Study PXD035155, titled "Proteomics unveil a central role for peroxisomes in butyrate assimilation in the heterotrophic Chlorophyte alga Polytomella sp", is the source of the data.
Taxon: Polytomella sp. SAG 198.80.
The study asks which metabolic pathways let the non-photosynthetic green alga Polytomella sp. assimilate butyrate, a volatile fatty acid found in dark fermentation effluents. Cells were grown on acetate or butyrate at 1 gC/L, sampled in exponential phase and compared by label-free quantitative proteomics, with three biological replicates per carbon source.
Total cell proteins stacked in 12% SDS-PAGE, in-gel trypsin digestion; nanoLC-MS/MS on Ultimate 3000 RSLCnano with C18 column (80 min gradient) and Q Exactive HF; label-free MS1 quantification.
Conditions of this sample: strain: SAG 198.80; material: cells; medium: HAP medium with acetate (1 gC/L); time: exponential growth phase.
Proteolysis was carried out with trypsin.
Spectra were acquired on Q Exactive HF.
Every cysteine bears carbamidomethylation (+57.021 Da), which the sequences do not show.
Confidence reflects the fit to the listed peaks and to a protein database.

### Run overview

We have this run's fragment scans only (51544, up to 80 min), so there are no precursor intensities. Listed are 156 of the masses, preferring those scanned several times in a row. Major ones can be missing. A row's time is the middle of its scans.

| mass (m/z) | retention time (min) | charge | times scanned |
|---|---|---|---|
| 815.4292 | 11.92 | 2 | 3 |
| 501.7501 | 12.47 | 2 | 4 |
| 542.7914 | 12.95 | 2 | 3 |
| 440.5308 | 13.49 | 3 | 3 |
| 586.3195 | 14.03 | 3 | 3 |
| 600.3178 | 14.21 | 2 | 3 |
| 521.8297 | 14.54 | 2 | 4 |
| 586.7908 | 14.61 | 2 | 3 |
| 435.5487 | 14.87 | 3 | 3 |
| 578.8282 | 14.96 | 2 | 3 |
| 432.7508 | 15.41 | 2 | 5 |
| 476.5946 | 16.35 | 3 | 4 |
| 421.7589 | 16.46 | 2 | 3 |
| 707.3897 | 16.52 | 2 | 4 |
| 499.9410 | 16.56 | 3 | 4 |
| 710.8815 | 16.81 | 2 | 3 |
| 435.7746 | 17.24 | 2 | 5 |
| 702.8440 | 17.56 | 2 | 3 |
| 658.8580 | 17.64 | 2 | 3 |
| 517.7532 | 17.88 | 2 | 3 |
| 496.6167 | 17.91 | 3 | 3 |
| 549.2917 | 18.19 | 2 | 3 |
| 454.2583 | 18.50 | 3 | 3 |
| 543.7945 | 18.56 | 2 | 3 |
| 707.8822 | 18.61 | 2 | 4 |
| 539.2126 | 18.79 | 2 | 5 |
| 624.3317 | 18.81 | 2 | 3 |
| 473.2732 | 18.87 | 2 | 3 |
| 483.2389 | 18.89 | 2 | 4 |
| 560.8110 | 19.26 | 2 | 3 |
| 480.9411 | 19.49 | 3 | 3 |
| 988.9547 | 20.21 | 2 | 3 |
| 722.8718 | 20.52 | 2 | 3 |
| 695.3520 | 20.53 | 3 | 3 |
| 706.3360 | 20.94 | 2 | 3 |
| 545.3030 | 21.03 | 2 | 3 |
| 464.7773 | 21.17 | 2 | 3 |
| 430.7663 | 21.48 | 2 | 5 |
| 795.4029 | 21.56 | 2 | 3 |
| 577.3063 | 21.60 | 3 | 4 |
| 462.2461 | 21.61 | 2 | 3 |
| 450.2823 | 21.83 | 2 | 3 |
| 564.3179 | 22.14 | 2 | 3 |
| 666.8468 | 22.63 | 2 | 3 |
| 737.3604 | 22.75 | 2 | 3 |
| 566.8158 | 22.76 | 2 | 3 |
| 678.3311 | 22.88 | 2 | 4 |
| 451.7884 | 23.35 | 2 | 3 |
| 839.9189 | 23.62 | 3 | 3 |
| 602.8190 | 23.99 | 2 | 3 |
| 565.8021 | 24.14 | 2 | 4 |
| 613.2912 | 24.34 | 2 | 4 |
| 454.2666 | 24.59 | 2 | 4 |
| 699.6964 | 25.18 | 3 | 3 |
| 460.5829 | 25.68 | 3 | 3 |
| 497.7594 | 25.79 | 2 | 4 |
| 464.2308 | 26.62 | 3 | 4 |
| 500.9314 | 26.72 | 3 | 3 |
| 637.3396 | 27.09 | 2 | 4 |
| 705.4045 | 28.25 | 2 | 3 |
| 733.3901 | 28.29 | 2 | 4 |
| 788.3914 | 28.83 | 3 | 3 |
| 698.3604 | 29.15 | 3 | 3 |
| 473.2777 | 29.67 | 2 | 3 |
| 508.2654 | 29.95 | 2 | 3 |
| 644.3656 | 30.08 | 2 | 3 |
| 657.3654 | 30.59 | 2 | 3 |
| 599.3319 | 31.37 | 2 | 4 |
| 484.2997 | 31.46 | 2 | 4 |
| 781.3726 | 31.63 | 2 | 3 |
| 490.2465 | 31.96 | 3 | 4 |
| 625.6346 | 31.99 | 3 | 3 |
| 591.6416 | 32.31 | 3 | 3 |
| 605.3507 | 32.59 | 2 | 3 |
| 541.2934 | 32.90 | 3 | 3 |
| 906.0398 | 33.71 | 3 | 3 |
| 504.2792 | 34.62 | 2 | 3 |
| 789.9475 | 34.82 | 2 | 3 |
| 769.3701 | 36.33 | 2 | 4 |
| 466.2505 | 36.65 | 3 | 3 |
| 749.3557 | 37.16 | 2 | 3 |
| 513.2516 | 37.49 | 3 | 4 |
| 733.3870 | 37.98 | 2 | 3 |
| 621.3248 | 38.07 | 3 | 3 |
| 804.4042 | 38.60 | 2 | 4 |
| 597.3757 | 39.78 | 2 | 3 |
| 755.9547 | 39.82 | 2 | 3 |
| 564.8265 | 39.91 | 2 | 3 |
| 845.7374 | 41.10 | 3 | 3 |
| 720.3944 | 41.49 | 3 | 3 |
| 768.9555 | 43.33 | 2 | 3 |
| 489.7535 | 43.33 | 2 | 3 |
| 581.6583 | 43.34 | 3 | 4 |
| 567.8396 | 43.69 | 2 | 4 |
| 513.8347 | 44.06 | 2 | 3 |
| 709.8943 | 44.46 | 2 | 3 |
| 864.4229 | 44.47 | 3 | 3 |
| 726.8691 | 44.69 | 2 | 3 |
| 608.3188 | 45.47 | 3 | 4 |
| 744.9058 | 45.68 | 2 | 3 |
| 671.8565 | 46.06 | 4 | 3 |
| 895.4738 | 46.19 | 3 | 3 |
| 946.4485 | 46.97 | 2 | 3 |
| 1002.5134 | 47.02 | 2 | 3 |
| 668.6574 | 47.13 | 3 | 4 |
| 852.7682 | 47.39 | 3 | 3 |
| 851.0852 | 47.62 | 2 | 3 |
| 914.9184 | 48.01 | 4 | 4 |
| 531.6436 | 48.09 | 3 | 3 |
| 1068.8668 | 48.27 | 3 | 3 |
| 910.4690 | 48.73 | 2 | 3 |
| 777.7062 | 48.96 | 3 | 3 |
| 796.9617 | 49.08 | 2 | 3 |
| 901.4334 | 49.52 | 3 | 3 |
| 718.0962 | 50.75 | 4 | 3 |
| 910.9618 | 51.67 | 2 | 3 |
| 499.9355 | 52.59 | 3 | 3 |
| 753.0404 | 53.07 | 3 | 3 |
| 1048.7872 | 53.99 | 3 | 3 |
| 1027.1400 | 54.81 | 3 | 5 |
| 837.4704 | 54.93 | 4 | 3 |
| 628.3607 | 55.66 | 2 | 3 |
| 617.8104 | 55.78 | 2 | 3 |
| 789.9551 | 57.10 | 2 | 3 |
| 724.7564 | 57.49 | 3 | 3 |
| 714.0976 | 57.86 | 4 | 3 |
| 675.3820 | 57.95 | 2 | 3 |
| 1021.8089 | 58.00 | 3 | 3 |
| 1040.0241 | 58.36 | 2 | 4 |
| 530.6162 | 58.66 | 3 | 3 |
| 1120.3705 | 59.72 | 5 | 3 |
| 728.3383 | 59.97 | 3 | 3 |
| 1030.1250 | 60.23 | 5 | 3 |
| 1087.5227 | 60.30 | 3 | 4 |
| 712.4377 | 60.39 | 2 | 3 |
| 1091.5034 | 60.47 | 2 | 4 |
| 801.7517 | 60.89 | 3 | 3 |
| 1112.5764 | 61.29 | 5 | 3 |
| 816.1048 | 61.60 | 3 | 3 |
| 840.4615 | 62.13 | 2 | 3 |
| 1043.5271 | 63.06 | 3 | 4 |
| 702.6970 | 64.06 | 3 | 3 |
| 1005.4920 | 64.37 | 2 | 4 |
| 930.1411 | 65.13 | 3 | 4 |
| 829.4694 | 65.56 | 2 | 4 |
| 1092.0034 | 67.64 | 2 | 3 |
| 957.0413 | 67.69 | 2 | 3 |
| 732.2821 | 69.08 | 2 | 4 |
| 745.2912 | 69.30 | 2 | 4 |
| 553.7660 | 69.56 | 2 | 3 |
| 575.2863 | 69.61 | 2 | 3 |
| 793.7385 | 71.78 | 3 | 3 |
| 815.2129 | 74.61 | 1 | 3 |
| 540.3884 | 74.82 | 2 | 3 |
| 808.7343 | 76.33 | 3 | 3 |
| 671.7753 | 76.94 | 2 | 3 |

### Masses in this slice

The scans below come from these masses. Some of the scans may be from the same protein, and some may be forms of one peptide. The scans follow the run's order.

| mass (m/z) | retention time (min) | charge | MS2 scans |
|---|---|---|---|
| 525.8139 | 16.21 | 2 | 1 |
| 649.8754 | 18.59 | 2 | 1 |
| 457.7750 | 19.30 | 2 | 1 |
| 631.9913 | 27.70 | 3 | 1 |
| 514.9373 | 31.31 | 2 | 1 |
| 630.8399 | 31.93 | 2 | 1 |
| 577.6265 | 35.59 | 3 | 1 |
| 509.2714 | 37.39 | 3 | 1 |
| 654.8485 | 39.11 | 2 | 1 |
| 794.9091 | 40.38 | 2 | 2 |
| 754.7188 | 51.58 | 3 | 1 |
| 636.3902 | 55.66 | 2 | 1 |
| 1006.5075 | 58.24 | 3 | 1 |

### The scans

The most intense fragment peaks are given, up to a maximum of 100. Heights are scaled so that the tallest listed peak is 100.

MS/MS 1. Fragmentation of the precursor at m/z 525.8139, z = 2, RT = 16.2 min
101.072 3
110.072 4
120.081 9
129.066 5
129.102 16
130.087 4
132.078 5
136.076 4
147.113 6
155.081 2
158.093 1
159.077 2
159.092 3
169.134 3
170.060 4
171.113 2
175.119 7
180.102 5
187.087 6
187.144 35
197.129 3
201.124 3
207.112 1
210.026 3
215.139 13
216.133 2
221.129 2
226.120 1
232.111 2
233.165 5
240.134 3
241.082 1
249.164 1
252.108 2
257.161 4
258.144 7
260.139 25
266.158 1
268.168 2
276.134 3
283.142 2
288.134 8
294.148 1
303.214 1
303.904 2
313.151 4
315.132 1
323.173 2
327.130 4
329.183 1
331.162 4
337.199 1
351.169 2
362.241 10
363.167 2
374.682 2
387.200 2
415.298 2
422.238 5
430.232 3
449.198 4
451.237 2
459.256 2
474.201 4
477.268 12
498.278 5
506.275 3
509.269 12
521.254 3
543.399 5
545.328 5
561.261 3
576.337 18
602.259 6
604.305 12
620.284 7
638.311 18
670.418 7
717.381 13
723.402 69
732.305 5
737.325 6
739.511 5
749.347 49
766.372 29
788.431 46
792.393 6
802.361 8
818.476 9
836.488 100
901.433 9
Candidate sequences:
1. TIIFVDSKK, 0.99
Peak labels: 147.113: y1; 362.241: y3; 477.268: y4; 576.337: y5; 723.402: y6; 836.488: y7; 215.139: b2; 129.102: y1-18; 130.087: y1-17; 459.256: y4-18; 818.476: y7-18; 197.129: b2-18; 187.144: a2; 313.151: int(DSK-18); 331.162: int(DSK); 430.232: int(VDSK); 120.081: Imm-F

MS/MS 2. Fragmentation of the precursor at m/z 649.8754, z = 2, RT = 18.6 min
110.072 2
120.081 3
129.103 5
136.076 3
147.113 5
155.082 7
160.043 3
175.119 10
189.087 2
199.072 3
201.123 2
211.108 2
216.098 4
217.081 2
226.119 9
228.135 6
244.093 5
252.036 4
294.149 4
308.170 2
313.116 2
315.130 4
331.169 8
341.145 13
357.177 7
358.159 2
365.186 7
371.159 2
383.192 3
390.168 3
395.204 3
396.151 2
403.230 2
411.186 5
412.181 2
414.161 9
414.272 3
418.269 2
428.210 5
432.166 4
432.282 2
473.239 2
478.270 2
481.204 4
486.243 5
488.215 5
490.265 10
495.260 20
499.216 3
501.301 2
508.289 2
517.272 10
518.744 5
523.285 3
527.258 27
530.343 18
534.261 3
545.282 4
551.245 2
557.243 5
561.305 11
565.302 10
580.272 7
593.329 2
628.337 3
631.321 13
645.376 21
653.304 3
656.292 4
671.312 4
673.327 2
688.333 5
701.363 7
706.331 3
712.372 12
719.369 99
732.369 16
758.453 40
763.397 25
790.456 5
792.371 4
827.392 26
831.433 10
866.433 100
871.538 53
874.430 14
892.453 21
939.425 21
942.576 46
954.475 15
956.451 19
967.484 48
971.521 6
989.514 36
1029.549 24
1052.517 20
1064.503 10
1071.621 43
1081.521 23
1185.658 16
Candidate sequences:
1. INEALLDQVKR, 0.99
Peak labels: 175.119: y1; 530.343: y4; 645.376: y5; 758.453: y6; 871.538: y7; 942.576: y8; 1071.621: y9; 1185.658: y10; 593.329: y10^2; 228.135: b2; 357.177: b3; 428.210: b4; 628.337: y5-17; 211.108: b2-17; 411.186: b4-17; 523.285: b5-18; 315.130: int(NEA)
Likely co-fragmented peptide: DTNTFASASLDR (2+), giving 217.081: b2; 403.230: y3; 490.265: y4; 561.305: y5; 719.369: y7; 866.433: y8; 967.484: y9

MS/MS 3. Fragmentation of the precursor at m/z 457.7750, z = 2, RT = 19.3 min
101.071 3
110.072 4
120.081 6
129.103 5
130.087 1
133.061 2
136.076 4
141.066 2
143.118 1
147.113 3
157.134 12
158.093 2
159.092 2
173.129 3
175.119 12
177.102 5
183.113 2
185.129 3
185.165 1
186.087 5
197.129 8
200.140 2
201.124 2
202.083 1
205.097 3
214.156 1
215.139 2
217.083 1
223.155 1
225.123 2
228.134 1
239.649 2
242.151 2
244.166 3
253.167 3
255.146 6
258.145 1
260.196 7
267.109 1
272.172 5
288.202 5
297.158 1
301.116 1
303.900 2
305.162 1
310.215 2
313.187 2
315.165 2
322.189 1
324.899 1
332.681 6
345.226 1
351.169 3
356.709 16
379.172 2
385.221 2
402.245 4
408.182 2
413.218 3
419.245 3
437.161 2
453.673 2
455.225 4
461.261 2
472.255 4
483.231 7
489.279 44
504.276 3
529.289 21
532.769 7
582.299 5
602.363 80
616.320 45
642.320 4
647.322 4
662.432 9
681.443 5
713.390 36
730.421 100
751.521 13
Candidate sequences:
1. ALQLSNIR, 0.99
Peak labels: 175.119: y1; 288.202: y2; 402.245: y3; 489.279: y4; 602.363: y5; 730.421: y6; 185.129: b2; 313.187: b3; 158.093: y1-17; 385.221: y3-17; 472.255: y4-17; 713.390: y6-17; 356.709: y6-18^2; 157.134: a2; 173.129: int(LS-28); 183.113: int(LS-18); 200.140: int(NI-28); 201.124: int(LS); 202.083: int(SN); 214.156: int(LQ-28); 228.134: int(NI); 242.151: int(LQ); 297.158: int(LSN-18); 315.165: int(LSN); 101.071: Imm-Q

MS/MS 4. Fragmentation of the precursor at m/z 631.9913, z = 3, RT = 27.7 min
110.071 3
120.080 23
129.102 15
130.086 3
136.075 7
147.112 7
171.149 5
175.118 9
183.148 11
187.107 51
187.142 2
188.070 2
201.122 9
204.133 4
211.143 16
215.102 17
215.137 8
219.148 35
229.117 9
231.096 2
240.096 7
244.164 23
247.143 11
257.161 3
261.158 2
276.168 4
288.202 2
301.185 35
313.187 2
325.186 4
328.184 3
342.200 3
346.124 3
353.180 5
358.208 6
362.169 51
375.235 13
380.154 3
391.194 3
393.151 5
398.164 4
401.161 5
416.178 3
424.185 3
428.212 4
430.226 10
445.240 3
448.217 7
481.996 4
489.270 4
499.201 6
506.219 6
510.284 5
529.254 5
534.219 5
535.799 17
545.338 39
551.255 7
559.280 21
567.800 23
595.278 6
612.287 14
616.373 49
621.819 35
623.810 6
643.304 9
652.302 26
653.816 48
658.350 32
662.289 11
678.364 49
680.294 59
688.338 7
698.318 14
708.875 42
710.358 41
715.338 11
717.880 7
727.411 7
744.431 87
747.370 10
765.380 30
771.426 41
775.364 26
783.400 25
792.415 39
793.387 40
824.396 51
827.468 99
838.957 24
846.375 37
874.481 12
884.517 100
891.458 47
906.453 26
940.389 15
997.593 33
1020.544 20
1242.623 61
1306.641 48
Candidate sequences:
1. FVDLIGDDKM(ox)QAAVTVR, 0.99
Peak labels: 175.118: y1; 375.235: y3; 545.338: y5; 616.373: y6; 744.431: y7; 891.458: y8; 510.284: y9^2; 567.800: y10^2; 1306.641: y12; 653.816: y12^2; 710.358: y13^2; 247.143: b2; 362.169: b3; 257.161: y2-17; 358.208: y3-17; 727.411: y7-17; 827.468: y8-64; 535.799: y10-64^2; 559.280: y10-17^2; 621.819: y12-64^2; 678.364: y13-64^2; 219.148: a2; 342.200: int(DLI); 401.161: int(IGDD); 416.178: int(GDDK); 120.080: Imm-F
Likely co-fragmented peptide: DVLEQDGHILIVNSNPK (3+), giving 147.112: y1; 215.102: b2; 244.164: y2; 328.184: b3; 445.240: y4; 658.350: y6; 771.426: y7; 884.517: y8; 997.593: y9

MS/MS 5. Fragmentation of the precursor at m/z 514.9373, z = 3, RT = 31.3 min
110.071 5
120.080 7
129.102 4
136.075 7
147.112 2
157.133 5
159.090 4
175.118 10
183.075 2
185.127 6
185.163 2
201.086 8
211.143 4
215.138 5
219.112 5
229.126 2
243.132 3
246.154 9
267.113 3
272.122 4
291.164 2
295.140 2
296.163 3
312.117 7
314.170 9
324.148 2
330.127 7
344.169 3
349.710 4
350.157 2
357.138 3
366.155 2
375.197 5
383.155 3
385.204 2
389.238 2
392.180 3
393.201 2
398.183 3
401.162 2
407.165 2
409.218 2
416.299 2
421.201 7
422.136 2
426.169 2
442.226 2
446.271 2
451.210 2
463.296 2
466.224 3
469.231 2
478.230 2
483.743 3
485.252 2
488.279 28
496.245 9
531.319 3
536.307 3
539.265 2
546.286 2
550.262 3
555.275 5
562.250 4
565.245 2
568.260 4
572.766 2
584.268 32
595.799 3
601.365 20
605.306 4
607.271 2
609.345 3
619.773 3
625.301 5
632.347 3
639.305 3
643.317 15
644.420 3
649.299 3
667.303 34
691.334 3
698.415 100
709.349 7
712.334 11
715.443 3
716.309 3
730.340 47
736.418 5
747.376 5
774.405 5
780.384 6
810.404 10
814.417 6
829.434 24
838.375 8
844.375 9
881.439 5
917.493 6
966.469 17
Candidate sequences:
1. KYEYM(ox)IPIIEAR isolated at M+1, 0.99
Peak labels: 175.118: y1; 246.154: y2; 375.197: y3; 488.279: y4; 601.365: y5; 698.415: y6; 349.710: y6^2; 421.201: b3; 584.268: b4; 366.155: b5^2; 844.375: b6; 229.126: y2-17; 667.303: b5-64; 780.384: b6-64; 314.170: int(IEA); 136.075: Imm-Y

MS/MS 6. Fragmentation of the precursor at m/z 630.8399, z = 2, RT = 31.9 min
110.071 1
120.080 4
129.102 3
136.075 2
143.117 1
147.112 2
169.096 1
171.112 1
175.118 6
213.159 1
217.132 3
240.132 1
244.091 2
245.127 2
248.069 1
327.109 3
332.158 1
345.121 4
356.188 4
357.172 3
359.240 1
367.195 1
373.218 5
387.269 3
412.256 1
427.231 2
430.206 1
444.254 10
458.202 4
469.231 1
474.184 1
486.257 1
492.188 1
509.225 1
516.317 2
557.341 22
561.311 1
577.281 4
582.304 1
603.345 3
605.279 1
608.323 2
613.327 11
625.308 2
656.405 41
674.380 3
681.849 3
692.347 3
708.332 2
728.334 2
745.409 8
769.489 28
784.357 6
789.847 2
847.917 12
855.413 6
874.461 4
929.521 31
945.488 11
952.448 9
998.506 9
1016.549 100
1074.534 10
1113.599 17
Candidate sequences:
1. FPSCIVLAPTR, 0.99
Peak labels: 175.118: y1; 373.218: y3; 444.254: y4; 557.341: y5; 656.405: y6; 769.489: y7; 929.521: y8; 1016.549: y9; 1113.599: y10; 245.127: b2; 332.158: b3; 492.188: b4; 356.188: y3-17; 427.231: y4-17; 217.132: a2; 169.096: int(AP); 213.159: int(IV); 248.069: int(SC); 327.109: int(PSC-18); 345.121: int(PSC); 458.202: int(PSCI); 120.080: Imm-F

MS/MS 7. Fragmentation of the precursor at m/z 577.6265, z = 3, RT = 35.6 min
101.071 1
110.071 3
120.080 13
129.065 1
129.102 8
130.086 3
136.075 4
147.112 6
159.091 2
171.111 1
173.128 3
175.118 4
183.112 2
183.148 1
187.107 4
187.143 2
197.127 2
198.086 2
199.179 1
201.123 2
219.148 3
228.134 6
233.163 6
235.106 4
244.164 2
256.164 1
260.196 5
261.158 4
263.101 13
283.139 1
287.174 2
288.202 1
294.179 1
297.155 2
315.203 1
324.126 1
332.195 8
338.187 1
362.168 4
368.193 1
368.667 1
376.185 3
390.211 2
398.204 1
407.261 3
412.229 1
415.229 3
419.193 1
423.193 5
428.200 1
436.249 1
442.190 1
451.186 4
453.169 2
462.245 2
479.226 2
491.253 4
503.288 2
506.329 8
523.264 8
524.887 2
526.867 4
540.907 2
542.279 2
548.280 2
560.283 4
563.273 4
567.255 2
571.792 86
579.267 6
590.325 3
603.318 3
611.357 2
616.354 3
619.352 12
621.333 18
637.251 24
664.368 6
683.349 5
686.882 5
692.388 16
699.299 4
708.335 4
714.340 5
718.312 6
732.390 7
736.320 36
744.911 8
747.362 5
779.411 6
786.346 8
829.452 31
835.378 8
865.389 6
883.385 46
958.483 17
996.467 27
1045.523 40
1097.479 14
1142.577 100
Candidate sequences:
1. AGVFDVPSEHADVFIK, 0.99
Peak labels: 147.112: y1; 260.196: y2; 407.261: y3; 506.329: y4; 692.388: y6; 829.452: y7; 415.229: y7^2; 958.483: y8; 1045.523: y9; 523.264: y9^2; 1142.577: y10; 571.792: y10^2; 621.333: y11^2; 129.065: b2; 228.134: b3; 129.102: y1-18; 130.086: y1-17; 338.187: y6-17^2; 563.273: y10-17^2; 101.071: a2; 197.127: int(VP); 233.163: int(FI-28); 235.106: int(FD-28); 261.158: int(FI); 263.101: int(FD); 324.126: int(HAD); 362.168: int(VFD); 419.193: int(GVFD); 423.193: int(HADV); 453.169: int(EHAD); 637.251: int(PSEHAD); 110.071: Imm-H; 120.080: Imm-F

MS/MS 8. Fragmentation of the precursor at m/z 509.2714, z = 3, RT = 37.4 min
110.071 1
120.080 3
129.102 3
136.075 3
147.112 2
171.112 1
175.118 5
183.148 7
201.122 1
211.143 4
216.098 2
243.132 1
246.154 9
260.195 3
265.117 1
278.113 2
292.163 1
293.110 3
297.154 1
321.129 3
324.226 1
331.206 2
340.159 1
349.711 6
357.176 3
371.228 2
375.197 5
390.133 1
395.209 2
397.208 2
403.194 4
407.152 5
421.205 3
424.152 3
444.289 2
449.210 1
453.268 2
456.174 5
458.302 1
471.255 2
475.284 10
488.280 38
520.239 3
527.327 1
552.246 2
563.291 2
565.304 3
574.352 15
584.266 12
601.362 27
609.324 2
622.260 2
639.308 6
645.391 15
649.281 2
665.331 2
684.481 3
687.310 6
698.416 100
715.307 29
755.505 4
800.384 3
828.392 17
Candidate sequences:
1. KYEYMIPIIEAR, 0.99
Peak labels: 175.118: y1; 246.154: y2; 375.197: y3; 488.280: y4; 601.362: y5; 698.416: y6; 349.711: y6^2; 292.163: b2; 421.205: b3; 584.266: b4; 715.307: b5; 828.392: b6; 471.255: y4-17; 403.194: b3-18; 687.310: a5; 183.148: int(IP-28); 211.143: int(IP); 243.132: int(IE); 265.117: int(YE-28); 293.110: int(YE); 324.226: int(IPI); 424.152: int(EYM); 453.268: int(PIIE); 456.174: int(YEY); 136.075: Imm-Y

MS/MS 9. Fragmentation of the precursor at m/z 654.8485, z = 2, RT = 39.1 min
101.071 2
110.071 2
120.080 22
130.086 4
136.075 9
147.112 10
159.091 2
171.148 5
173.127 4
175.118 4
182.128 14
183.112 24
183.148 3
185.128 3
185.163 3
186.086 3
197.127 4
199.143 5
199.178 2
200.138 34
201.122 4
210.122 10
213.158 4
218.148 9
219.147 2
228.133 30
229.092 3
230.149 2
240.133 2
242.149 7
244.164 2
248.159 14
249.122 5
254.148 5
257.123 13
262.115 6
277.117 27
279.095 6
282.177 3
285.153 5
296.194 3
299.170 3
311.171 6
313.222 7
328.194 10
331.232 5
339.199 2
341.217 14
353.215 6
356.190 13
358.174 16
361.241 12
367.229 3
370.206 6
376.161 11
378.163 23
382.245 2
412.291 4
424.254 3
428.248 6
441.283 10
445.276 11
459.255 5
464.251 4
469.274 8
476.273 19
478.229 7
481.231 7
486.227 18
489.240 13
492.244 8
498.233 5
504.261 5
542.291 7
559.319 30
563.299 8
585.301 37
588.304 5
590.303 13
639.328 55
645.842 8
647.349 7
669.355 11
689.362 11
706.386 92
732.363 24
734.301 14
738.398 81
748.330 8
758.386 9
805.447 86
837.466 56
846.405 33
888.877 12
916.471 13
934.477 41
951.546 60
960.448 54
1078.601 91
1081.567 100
Candidate sequences:
1. QVFEVFNNLAK, 0.99
Peak labels: 147.112: y1; 218.148: y2; 331.232: y3; 445.276: y4; 559.319: y5; 706.386: y6; 805.447: y7; 1081.567: y9; 228.133: b2; 130.086: y1-17; 201.122: y2-17; 313.222: y3-18; 428.248: y4-17; 542.291: y5-17; 689.362: y6-17; 916.471: y8-18; 210.122: b2-18; 358.174: b3-17; 486.227: b4-18; 585.301: b5-18; 732.363: b6-18; 846.405: b7-18; 960.448: b8-18; 101.071: a1; 200.138: a2; 645.842: prec-18^2; 185.128: int(LA); 229.092: int(NN); 249.122: int(FE-28); 262.115: int(FN); 277.117: int(FE); 299.170: int(NLA); 376.161: int(FNN); 489.240: int(FNNL); 120.080: Imm-F
Likely co-fragmented peptide: GAVGALVVYDITK (2+), giving 248.159: y2; 285.153: b4; 356.190: b5; 361.241: y3; 469.274: b6; 476.273: y4; 639.328: y5; 738.398: y6; 837.466: y7

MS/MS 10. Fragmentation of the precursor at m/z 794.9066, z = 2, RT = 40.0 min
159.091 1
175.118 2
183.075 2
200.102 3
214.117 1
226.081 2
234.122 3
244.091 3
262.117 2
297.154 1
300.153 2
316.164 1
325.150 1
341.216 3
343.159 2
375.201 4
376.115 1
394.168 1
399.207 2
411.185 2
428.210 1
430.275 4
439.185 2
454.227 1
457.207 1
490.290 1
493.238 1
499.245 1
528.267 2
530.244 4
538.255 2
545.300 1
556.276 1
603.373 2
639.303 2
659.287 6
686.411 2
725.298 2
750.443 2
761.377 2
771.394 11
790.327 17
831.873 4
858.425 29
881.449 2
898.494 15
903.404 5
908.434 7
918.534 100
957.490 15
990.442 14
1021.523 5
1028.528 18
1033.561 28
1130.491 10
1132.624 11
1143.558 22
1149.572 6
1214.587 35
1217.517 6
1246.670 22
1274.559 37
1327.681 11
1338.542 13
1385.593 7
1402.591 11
Candidate sequences:
1. NFLADAVSPEDALAR, 0.99
Peak labels: 175.118: y1; 430.275: y4; 545.300: y5; 771.394: y7; 858.425: y8; 957.490: y9; 1028.528: y10; 1143.558: y11; 1214.587: y12; 1327.681: y13; 262.117: b2; 375.201: b3; 234.122: a2; 300.153: int(LAD)

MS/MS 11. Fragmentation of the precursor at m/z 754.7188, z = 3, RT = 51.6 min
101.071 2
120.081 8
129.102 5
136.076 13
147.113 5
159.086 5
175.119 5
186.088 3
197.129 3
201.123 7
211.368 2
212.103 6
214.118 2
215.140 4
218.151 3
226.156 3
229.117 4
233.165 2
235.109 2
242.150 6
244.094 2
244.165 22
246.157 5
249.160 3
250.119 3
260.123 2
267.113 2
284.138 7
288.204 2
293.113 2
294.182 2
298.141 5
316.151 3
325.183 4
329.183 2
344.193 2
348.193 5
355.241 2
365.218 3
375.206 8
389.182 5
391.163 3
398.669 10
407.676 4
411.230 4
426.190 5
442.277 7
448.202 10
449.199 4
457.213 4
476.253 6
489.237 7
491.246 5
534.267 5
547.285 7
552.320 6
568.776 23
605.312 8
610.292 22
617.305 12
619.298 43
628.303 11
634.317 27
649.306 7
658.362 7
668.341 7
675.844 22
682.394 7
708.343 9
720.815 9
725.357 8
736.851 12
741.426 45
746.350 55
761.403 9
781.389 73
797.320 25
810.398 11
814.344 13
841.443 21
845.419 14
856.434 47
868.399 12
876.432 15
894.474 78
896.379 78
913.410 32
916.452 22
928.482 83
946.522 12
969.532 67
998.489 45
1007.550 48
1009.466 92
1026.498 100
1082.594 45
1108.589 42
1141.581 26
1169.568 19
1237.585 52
Candidate sequences:
1. QGENNRDVIQTLLFSATMPK, 0.99
Peak labels: 147.113: y1; 244.165: y2; 375.206: y3; 476.253: y4; 547.285: y5; 634.317: y6; 781.389: y7; 894.474: y8; 1007.550: y9; 1108.589: y10; 186.088: b2; 814.344: b7; 407.676: b7^2; 913.410: b8; 457.213: b8^2; 1026.498: b9; 628.303: b11^2; 129.102: y1-18; 226.156: y2-18; 617.305: y6-17; 797.320: b7-17; 398.669: b7-18^2; 896.379: b8-17; 448.202: b8-18^2; 1009.466: b9-17; 568.776: b10-18^2; 1237.585: b11-18; 619.298: b11-18^2; 675.844: b12-18^2; 101.071: a1; 197.129: int(TL-18); 215.140: int(TL); 235.109: int(FS); 242.150: int(IQ); 244.094: int(EN); 260.123: int(SAT); 348.193: int(LFS); 391.163: int(SATM); 120.081: Imm-F

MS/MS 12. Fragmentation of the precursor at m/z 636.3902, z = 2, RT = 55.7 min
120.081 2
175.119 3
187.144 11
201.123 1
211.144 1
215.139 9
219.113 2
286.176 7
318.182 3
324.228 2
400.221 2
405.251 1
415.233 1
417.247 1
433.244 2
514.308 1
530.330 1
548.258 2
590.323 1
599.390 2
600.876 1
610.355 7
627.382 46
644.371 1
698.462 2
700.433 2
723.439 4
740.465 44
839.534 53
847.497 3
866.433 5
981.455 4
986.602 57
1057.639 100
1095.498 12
Candidate sequences:
1. TLAFVLPIIER, 0.99
Peak labels: 175.119: y1; 417.247: y3; 530.330: y4; 627.382: y5; 740.465: y6; 839.534: y7; 986.602: y8; 1057.639: y9; 215.139: b2; 286.176: b3; 433.244: b4; 400.221: y3-17; 610.355: y5-17; 723.439: y6-17; 415.233: b4-18; 187.144: a2; 405.251: a4; 211.144: int(LP); 219.113: int(AF); 318.182: int(AFV); 324.228: int(LPI); 120.081: Imm-F

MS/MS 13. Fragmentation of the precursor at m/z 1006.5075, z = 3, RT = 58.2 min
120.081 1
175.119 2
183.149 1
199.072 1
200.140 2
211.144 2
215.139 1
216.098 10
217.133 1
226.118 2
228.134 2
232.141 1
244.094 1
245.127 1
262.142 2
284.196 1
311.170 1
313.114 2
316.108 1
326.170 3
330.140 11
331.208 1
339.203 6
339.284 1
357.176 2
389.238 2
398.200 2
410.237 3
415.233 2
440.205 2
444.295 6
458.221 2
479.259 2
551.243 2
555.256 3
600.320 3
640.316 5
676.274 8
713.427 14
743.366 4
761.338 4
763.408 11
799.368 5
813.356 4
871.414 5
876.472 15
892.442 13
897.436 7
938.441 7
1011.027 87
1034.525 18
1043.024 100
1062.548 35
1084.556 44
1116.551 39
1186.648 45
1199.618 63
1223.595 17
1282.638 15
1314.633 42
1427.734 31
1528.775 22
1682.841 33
Candidate sequences:
1. SQNIETLFPIQAM(ox)TLDHGIEGFDIVGR, 0.99
Peak labels: 175.119: y1; 232.141: y2; 331.208: y3; 444.295: y4; 763.408: y7; 892.442: y8; 1062.548: y10; 1199.618: y11; 600.320: y11^2; 1314.633: y12; 1427.734: y13; 1528.775: y14; 1043.024: y19^2; 1116.551: y20^2; 216.098: b2; 330.140: b3; 1682.841: y16-64; 1011.027: y19-64^2; 1034.525: y19-17^2; 1084.556: y20-64^2; 199.072: b2-17; 313.114: b3-17; 183.149: int(PI-28); 200.140: int(NI-28); 211.144: int(PI); 215.139: int(TL); 217.133: int(FP-28); 228.134: int(NI); 245.127: int(FP); 339.203: int(PIQ); 357.176: int(NIE); 410.237: int(PIQA); 458.221: int(NIET); 120.081: Imm-F

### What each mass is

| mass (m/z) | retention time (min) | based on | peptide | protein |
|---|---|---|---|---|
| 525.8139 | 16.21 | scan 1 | TIIFVDSKK | RNA helicase (A0A7S0UVH6) |
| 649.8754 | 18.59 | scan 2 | INEALLDQVKR | RNA helicase (A0A7S0UVH6) |
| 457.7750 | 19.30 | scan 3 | ALQLSNIR | RNA helicase (A0A7S0UVH6) |
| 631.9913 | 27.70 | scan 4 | FVDLIGDDKM(ox)QAAVTVR | RNA helicase (A0A7S0UVH6) |
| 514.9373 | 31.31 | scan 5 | KYEYM(ox)IPIIEAR isolated at M+1 | RNA helicase (A0A7S0UVH6) |
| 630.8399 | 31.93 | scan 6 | FPSCIVLAPTR | RNA helicase (A0A7S0UVH6) |
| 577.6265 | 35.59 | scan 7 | AGVFDVPSEHADVFIK | RNA helicase (A0A7S0UVH6) |
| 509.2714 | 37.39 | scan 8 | KYEYMIPIIEAR | RNA helicase (A0A7S0UVH6) |
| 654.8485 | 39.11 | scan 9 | QVFEVFNNLAK | RNA helicase (A0A7S0UVH6) |
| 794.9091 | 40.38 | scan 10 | NFLADAVSPEDALAR | RNA helicase (A0A7S0UVH6) |
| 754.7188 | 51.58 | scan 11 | QGENNRDVIQTLLFSATMPK | RNA helicase (A0A7S0UVH6) |
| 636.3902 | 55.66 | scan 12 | TLAFVLPIIER | RNA helicase (A0A7S0UVH6) |
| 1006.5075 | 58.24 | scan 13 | SQNIETLFPIQAM(ox)TLDHGIEGFDIVGR | RNA helicase (A0A7S0UVH6) |

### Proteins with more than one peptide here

- Scans 1, 2, 3, 4, 5, 6, 7, 8, 9, 10, 11, 12 and 13: 12 peptides of RNA helicase (PPAR00522_LOCUS5932, A0A7S0UVH6, Polytomella parva). These scans cover residues 110-136, 144-154, 172-182, 187-197, 241-248, 273-292, 308-324, 352-360, 455-466, 511-525, 580-590 and 599-614 of its 647 residues.